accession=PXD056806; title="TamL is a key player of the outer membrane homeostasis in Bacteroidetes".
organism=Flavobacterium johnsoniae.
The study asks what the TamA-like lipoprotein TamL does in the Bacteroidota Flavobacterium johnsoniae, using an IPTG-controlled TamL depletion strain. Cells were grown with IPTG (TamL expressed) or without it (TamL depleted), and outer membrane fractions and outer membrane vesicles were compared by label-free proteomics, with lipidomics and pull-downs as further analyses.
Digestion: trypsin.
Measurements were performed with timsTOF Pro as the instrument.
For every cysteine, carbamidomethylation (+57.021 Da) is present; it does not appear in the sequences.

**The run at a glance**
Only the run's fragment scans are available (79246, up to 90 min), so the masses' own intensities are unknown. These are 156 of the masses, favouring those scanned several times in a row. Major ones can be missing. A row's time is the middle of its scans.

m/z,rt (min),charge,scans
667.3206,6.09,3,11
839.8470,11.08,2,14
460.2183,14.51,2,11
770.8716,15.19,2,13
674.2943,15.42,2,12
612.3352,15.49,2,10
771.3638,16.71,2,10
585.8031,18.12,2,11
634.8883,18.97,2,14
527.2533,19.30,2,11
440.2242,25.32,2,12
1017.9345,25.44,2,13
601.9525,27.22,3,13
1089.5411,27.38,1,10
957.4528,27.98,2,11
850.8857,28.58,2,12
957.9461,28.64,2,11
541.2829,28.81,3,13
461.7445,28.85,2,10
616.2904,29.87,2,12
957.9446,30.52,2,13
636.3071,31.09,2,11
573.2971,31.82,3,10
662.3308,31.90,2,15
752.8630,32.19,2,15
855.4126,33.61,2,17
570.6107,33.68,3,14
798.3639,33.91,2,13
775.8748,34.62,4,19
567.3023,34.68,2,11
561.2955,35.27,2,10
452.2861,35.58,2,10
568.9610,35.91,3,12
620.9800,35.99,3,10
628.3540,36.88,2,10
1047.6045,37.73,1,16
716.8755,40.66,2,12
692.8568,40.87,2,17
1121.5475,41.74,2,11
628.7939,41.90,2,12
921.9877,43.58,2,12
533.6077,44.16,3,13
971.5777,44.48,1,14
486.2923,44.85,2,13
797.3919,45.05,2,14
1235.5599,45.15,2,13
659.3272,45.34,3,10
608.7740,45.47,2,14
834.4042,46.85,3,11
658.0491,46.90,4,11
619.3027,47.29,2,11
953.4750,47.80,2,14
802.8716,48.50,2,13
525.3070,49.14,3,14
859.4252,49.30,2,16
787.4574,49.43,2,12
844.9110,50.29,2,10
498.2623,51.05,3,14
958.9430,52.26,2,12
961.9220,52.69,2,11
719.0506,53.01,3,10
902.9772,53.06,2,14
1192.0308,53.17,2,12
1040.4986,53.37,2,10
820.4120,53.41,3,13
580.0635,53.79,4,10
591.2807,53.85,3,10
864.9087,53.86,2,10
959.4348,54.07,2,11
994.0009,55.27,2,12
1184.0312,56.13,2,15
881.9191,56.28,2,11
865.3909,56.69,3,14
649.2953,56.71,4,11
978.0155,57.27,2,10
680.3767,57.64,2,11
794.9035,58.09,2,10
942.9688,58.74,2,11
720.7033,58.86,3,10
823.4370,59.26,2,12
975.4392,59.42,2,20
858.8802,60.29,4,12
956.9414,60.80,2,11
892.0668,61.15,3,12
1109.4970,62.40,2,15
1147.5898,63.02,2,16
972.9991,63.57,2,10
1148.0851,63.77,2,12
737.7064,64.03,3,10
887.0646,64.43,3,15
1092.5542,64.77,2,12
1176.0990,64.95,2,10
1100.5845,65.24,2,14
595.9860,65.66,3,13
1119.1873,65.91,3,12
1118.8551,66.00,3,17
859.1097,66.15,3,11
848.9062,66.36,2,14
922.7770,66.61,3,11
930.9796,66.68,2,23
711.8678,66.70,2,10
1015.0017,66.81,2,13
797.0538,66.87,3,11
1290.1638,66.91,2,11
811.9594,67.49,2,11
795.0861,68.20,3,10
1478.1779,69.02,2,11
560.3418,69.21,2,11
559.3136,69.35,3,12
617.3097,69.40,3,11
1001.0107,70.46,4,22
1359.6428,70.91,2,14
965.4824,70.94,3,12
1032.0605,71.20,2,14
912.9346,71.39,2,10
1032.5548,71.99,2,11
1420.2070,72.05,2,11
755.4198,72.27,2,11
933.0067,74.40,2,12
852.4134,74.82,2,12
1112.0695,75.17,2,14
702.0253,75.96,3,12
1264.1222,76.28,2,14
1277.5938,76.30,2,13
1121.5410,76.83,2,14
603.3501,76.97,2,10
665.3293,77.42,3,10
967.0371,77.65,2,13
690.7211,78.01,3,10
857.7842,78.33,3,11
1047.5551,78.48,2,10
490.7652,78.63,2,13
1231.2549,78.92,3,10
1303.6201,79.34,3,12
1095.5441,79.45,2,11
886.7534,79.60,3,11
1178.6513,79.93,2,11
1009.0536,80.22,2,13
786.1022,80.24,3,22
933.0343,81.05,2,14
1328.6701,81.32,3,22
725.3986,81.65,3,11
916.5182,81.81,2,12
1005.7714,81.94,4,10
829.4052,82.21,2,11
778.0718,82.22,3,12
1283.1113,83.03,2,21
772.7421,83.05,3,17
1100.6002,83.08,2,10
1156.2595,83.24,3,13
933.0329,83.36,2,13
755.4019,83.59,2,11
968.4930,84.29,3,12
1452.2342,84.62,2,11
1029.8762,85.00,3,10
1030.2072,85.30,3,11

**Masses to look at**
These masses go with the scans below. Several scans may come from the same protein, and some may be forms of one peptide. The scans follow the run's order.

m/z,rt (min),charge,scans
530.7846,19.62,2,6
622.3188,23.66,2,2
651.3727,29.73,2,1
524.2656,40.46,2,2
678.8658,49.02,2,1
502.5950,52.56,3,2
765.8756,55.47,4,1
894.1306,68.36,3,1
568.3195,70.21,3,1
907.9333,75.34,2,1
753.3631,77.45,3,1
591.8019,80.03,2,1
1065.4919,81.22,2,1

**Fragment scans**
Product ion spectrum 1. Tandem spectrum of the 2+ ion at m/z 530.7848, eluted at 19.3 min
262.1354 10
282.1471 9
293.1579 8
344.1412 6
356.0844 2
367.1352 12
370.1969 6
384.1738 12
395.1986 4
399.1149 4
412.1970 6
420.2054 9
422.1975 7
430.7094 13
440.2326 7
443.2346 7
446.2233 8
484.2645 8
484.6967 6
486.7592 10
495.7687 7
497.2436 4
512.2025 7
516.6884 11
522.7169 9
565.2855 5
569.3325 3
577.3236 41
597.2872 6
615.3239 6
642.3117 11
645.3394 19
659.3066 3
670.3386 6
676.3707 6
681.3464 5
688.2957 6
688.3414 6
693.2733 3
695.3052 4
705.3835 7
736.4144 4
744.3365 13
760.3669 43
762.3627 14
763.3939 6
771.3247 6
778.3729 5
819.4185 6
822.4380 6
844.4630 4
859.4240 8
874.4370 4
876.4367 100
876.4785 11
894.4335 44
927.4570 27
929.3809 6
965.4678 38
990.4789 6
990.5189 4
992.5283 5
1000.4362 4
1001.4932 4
Best match: ALGNQLTTDK
Chance of being right: 99%
Source protein: Topoisomerase-4 subunit A (SAMN05444388_105220, A0A1M5P390)
Peak labels: {"262.1354": "y2", "446.2233": "y4-H2O", "486.7592": "y9-NH3++", "577.3236": "y5", "681.3464": "b7-NH3", "688.3414": "y6-NH3", "705.3835": "y6", "819.4185": "y7", "859.4240": "y8-NH3", "876.4367": "y8"}

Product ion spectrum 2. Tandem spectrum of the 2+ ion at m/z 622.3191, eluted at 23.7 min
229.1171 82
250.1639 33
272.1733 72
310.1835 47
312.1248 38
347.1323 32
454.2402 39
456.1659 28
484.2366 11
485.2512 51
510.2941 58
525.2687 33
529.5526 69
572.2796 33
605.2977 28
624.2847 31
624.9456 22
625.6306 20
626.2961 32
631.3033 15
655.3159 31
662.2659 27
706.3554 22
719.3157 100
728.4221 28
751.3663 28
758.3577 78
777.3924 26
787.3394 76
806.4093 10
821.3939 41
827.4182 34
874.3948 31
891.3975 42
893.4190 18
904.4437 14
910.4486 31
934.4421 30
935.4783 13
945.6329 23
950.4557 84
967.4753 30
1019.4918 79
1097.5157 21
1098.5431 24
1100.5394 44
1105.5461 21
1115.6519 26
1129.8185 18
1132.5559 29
Best match: LYGDRESLYK
Chance of being right: 98%
Source protein: Topoisomerase-4 subunit A (SAMN05444388_105220, A0A1M5P390)
Peak labels: {"484.2366": "y8++", "510.2941": "y4", "605.2977": "b5", "821.3939": "b7", "893.4190": "y7-NH3", "910.4486": "y7", "934.4421": "b8", "950.4557": "y8-NH3", "967.4753": "y8", "1097.5157": "b9"}

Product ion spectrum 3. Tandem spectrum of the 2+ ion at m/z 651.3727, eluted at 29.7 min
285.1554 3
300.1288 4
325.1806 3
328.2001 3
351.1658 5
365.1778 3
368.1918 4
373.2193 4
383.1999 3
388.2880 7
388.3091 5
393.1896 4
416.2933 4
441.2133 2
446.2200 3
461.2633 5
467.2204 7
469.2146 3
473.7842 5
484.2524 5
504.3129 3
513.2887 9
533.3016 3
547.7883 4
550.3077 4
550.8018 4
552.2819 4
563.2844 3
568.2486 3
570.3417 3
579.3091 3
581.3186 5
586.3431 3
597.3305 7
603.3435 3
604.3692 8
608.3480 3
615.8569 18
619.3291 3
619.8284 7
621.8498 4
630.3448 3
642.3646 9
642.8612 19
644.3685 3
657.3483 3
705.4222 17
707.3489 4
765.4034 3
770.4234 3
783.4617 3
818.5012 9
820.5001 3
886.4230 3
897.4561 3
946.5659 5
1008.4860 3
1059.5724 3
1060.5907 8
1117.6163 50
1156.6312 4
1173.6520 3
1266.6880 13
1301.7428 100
Against scan 1, this peptide measures about 241.18 Da heavier. Moved by the same mass: that scan's y5 to 818.5012 (y7 here), y6 to 946.5659 (y8 here), y7 to 1060.5907 (y9 here), y8 to 1117.6163 (y10 here).
Best match: ALGNQLTTDKLK
Chance of being right: 99%
Source protein: Topoisomerase-4 subunit A (SAMN05444388_105220, A0A1M5P390)
Peak labels: {"285.1554": "LGN internal", "300.1288": "GNQ internal", "388.2880": "y3", "467.2204": "b5-NH3", "473.7842": "y8++", "484.2524": "b5", "550.3077": "y10-H2O++", "550.8018": "y10-NH3++", "597.3305": "b6", "604.3692": "y5", "615.8569": "y11++", "642.3646": "precursor-H2O++", "642.8612": "precursor-NH3++", "705.4222": "y6", "818.5012": "y7", "946.5659": "y8", "1060.5907": "y9", "1117.6163": "y10", "1301.7428": "precursor"}

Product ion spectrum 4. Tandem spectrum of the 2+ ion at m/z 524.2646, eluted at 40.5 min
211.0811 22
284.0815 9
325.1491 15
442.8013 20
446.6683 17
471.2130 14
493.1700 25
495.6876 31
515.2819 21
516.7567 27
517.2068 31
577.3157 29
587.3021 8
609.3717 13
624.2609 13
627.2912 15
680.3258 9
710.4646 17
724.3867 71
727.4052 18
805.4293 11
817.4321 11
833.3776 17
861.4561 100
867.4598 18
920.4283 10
Best match: WHFSTLEK
Chance of being right: 90%
Source protein: Topoisomerase-4 subunit A (SAMN05444388_105220, A0A1M5P390)
Peak labels: {"471.2130": "b3", "577.3157": "y5", "724.3867": "y6", "861.4561": "y7"}

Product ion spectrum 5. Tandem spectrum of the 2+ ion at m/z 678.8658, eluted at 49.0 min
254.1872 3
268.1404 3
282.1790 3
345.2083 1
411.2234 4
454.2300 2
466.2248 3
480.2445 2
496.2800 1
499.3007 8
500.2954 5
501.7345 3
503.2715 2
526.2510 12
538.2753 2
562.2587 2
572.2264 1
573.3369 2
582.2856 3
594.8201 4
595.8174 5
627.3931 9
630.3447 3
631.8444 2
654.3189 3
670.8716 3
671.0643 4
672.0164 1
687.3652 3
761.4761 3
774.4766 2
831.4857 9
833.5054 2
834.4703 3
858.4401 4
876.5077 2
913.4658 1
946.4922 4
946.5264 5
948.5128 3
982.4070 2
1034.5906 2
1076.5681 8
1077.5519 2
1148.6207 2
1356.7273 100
Best match: PAIEDGFKPVQR
Chance of being right: 99%
Source protein: Topoisomerase-4 subunit A (SAMN05444388_105220, A0A1M5P390)
Peak labels: {"254.1872": "a3", "282.1790": "b3", "411.2234": "b4", "499.3007": "y4", "526.2510": "b5", "538.2753": "y9++", "594.8201": "y10++", "627.3931": "y5", "630.3447": "y11++", "774.4766": "y6", "831.4857": "y7", "858.4401": "b8", "946.5264": "y8", "1356.7273": "precursor"}

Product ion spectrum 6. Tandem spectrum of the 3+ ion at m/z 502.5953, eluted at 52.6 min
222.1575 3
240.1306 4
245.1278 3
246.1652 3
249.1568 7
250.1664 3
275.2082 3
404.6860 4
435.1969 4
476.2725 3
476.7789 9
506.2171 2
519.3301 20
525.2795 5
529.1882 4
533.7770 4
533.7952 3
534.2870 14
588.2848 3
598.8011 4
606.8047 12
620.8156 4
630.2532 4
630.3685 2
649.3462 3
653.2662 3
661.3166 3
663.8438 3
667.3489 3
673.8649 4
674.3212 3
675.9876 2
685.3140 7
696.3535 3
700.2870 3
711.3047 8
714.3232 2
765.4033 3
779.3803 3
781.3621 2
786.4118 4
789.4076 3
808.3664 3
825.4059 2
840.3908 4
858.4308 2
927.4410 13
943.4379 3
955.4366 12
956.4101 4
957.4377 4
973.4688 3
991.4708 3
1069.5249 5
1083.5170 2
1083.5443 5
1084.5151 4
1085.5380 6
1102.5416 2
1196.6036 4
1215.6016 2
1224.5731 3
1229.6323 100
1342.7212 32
Best match: YLYDRFEPFKK
Chance of being right: 99%
Source protein: Topoisomerase-4 subunit A (SAMN05444388_105220, A0A1M5P390)
Peak labels: {"245.1278": "PF internal", "249.1568": "a2", "275.2082": "y2", "435.1969": "YDR internal", "476.2725": "y7++", "519.3301": "y4", "525.2795": "y8-NH3++", "533.7952": "y8++", "606.8047": "y9-NH3++", "630.3685": "y5-H2O", "1084.5151": "b8", "1229.6323": "y9", "1342.7212": "y10"}

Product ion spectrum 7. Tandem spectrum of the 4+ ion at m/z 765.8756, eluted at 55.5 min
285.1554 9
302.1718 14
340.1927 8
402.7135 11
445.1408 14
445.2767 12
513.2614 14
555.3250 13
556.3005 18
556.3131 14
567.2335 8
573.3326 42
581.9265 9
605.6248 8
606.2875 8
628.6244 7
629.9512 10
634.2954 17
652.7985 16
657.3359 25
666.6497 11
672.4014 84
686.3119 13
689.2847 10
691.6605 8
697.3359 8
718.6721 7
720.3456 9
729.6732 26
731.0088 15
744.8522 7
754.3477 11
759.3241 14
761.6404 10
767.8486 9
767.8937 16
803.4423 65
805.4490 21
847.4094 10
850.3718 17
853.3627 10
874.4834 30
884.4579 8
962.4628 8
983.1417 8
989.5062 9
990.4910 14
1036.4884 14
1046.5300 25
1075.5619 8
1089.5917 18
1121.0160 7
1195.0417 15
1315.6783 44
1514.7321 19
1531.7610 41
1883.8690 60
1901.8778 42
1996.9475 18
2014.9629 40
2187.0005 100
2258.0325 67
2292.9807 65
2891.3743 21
Best match: VANVVGHTMQYHPHGDASIGDAMVQIGQK
Chance of being right: 90%
Source protein: Topoisomerase-4 subunit A (SAMN05444388_105220, A0A1M5P390)
Peak labels: {"285.1554": "b3", "445.2767": "y4", "556.3131": "y5-NH3", "573.3326": "y5", "605.6248": "b17+++", "672.4014": "y6", "729.6732": "b21+++", "803.4423": "y7", "874.4834": "y8", "989.5062": "y9", "1036.4884": "b20++", "1046.5300": "y10", "1121.0160": "b22-NH3++", "1195.0417": "b23++", "1883.8690": "b18-H2O", "1901.8778": "b18", "1996.9475": "b19-H2O", "2014.9629": "b19", "2187.0005": "b21", "2258.0325": "b22"}

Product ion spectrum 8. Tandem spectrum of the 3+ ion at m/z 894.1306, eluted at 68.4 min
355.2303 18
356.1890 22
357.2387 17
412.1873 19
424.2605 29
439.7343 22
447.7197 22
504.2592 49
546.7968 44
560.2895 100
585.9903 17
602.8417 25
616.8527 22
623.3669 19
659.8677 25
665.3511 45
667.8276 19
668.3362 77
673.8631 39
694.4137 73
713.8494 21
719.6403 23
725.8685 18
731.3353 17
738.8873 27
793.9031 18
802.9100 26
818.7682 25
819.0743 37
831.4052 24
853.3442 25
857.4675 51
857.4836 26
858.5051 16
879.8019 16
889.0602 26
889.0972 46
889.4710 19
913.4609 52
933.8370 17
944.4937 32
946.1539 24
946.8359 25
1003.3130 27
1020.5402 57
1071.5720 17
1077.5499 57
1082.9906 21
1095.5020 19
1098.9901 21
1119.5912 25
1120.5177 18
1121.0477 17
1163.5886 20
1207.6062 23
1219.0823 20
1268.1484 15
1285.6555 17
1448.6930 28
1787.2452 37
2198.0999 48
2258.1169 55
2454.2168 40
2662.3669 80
Best match: IIQQGSHNQLINQEGYYASLYLK
Chance of being right: 99%
Source protein: ABC transporter related (Fjoh_2200, A5FHT7)
Peak labels: {"355.2303": "b3", "439.7343": "b8++", "560.2895": "b10++", "616.8527": "b11++", "623.3669": "y5", "665.3511": "b12-NH3++", "667.8276": "y11++", "673.8631": "b12++", "694.4137": "y6", "793.9031": "b14-NH3++", "857.4836": "y7", "1020.5402": "y8", "1077.5499": "y9", "1119.5912": "b10", "1121.0477": "b20-NH3++", "1163.5886": "y20++", "1219.0823": "y21-NH3++", "1448.6930": "y12", "2198.0999": "y19", "2258.1169": "b20", "2454.2168": "y21"}

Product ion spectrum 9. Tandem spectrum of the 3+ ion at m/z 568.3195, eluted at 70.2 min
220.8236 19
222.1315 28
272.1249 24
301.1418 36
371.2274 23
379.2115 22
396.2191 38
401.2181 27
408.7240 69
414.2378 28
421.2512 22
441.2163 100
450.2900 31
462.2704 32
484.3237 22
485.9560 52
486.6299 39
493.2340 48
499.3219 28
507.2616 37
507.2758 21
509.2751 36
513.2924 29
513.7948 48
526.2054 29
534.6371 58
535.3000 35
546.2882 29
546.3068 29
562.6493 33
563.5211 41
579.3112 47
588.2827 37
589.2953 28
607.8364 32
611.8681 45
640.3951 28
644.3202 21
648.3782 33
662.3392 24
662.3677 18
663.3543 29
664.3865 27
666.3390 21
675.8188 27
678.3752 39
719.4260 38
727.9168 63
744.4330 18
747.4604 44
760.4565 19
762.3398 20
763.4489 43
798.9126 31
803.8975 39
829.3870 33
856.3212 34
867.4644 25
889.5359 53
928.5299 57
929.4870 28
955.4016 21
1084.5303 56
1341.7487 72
Best match: TFIGKDIIHVAVFDK
Chance of being right: 90%
Source protein: Topoisomerase-4 subunit A (SAMN05444388_105220, A0A1M5P390)
Peak labels: {"379.2115": "b7-H2O++", "401.2181": "b4-H2O", "513.2924": "b9++", "534.6371": "y14+++", "562.6493": "precursor-NH3+++", "579.3112": "y5", "662.3392": "b6", "662.3677": "y12-H2O++", "678.3752": "y6", "727.9168": "y13++", "928.5299": "y8", "1341.7487": "y12"}

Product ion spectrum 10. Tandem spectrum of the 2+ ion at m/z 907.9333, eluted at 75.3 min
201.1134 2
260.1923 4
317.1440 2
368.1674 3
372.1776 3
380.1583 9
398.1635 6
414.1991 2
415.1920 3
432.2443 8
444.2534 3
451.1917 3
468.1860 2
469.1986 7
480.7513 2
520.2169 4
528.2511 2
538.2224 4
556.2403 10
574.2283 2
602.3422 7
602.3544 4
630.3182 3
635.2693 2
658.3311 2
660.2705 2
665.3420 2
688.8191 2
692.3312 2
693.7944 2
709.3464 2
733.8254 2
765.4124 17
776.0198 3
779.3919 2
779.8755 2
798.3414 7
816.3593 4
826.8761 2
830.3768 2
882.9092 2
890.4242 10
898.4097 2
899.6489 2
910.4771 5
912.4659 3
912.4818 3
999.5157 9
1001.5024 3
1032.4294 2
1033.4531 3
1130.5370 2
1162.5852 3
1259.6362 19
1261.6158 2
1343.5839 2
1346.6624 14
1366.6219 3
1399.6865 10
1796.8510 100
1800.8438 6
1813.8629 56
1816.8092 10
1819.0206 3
Best match: IDELWDNVFEYNQK with an M+2 precursor
Chance of being right: 40%
Competing matches: IDELWDN[+0.9840]VFEYNQK with an M+1 precursor [10%]; something unlisted [50%]
Either deamidation, or the instrument picked a heavier isotope.
Source protein: DUF3754 domain-containing protein (SAMN05444388_10171, A0A1M5FRW7), if the peptide is right
Peak labels under the best match: {"898.4097": "precursor-NH3++"}

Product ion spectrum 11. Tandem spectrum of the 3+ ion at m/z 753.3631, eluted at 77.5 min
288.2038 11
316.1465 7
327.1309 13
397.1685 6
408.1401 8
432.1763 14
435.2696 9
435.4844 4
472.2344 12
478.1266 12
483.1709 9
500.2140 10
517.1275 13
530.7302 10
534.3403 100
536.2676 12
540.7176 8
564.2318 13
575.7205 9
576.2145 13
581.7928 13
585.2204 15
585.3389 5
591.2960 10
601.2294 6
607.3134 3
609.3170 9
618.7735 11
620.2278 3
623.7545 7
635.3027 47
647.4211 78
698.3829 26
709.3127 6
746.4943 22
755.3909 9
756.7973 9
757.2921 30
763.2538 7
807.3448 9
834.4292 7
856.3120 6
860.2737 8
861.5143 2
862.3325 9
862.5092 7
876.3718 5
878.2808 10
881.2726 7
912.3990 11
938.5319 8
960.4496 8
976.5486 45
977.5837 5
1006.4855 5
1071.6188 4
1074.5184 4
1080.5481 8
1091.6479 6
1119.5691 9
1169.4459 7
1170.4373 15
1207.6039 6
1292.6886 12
Best match: KDEYVGDCSDIDDVIVFLR
Chance of being right: 99%
Source protein: Topoisomerase-4 subunit A (SAMN05444388_105220, A0A1M5P390)
Peak labels: {"288.2038": "y2", "408.1401": "DEY internal", "435.2696": "y3", "478.1266": "DCSD internal", "534.3403": "y4", "576.2145": "b10-H2O++", "585.2204": "b10++", "635.3027": "b5", "647.4211": "y5", "746.4943": "y6", "756.7973": "b13++", "807.3448": "b7", "861.5143": "y7", "912.3990": "b16++", "976.5486": "y8", "1071.6188": "y9-H2O", "1169.4459": "b10"}

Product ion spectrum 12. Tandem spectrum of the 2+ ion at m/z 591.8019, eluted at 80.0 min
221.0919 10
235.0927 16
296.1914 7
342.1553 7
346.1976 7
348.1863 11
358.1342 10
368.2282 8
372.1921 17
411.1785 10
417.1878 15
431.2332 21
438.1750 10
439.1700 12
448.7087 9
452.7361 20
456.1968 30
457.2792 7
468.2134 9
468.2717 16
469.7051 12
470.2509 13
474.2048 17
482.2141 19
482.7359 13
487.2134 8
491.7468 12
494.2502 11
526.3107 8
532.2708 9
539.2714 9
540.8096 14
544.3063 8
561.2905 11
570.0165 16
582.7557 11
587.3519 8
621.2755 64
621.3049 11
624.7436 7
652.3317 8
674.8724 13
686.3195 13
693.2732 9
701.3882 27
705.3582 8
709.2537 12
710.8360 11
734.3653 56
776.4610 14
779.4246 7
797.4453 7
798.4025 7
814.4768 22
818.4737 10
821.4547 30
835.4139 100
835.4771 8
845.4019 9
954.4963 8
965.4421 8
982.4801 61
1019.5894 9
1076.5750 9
Best match: SIFTLFGHNF
Chance of being right: 99%
Source protein: DUF937 domain-containing protein (SAMN05444388_101562, A0A1M5GUL2)
Peak labels: {"342.1553": "FGH internal", "348.1863": "b3", "417.1878": "y3", "431.2332": "b4-H2O", "456.1968": "y4-H2O", "474.2048": "y4", "482.7359": "y8-H2O++", "491.7468": "y8++", "539.2714": "y9-H2O++", "544.3063": "b5-H2O", "621.2755": "y5", "734.3653": "y6", "835.4139": "y7", "965.4421": "y8-NH3", "982.4801": "y8"}

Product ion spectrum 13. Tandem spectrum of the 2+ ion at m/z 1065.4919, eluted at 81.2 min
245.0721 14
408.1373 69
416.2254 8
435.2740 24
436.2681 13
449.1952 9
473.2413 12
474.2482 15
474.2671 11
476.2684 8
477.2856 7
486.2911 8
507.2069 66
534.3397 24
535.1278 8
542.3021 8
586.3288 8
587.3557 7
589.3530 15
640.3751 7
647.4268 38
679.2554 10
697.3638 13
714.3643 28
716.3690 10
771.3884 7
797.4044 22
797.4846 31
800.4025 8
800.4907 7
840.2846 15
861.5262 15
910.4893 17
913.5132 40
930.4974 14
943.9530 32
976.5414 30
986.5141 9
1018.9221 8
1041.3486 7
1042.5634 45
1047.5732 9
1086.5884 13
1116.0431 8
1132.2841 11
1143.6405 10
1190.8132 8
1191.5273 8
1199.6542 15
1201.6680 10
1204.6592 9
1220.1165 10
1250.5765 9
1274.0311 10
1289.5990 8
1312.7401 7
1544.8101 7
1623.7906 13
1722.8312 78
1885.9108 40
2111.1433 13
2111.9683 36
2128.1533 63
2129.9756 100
Compared with scan 11, the neutral mass is about 128.10 Da lighter. The peaks in common include that scan's y3, y4, y5, y7 and y8. Moved by the same mass: that scan's b5 to 507.2069 (b4 here), b7 to 679.2554 (b6 here), b10 to 1041.3486 (b9 here).
Best match: DEYVGDCSDIDDVIVFLR
Chance of being right: 99%
Source protein: Topoisomerase-4 subunit A (SAMN05444388_105220, A0A1M5P390)
Peak labels: {"245.0721": "b2", "408.1373": "b3", "435.2740": "y3", "507.2069": "b4", "534.3397": "y4", "647.4268": "y5", "679.2554": "b6", "861.5262": "y7", "976.5414": "y8", "1041.3486": "b9", "1204.6592": "y10", "1623.7906": "y14", "1722.8312": "y15", "1885.9108": "y16", "2129.9756": "precursor"}

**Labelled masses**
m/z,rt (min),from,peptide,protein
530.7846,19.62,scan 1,ALGNQLTTDK,Topoisomerase-4 subunit A (A0A1M5P390)
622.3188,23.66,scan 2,LYGDRESLYK,Topoisomerase-4 subunit A (A0A1M5P390)
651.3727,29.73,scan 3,ALGNQLTTDKLK,Topoisomerase-4 subunit A (A0A1M5P390)
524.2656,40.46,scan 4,WHFSTLEK,Topoisomerase-4 subunit A (A0A1M5P390)
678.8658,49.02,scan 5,PAIEDGFKPVQR,Topoisomerase-4 subunit A (A0A1M5P390)
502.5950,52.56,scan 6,YLYDRFEPFKK,Topoisomerase-4 subunit A (A0A1M5P390)
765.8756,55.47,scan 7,VANVVGHTMQYHPHGDASIGDAMVQIGQK,Topoisomerase-4 subunit A (A0A1M5P390)
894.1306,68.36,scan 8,IIQQGSHNQLINQEGYYASLYLK,ABC transporter related (A5FHT7)
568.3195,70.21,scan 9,TFIGKDIIHVAVFDK,Topoisomerase-4 subunit A (A0A1M5P390)
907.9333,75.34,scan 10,IDELWDNVFEYNQK with an M+2 precursor (only a guess),"DUF3754 domain-containing protein (A0A1M5FRW7), if the peptide is right"
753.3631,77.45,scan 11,KDEYVGDCSDIDDVIVFLR,Topoisomerase-4 subunit A (A0A1M5P390)
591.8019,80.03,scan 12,SIFTLFGHNF,DUF937 domain-containing protein (A0A1M5GUL2)
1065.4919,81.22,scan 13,DEYVGDCSDIDDVIVFLR,Topoisomerase-4 subunit A (A0A1M5P390)

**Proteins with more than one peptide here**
- Scans 1, 2, 3, 4, 5, 6, 7, 9, 11 and 13: 10 peptides of Topoisomerase-4 subunit A (SAMN05444388_105220, A0A1M5P390). These scans cover residues 84-95, 112-140, 399-406, 419-439, 548-566, 579-593 and 851-862 of its 906 residues.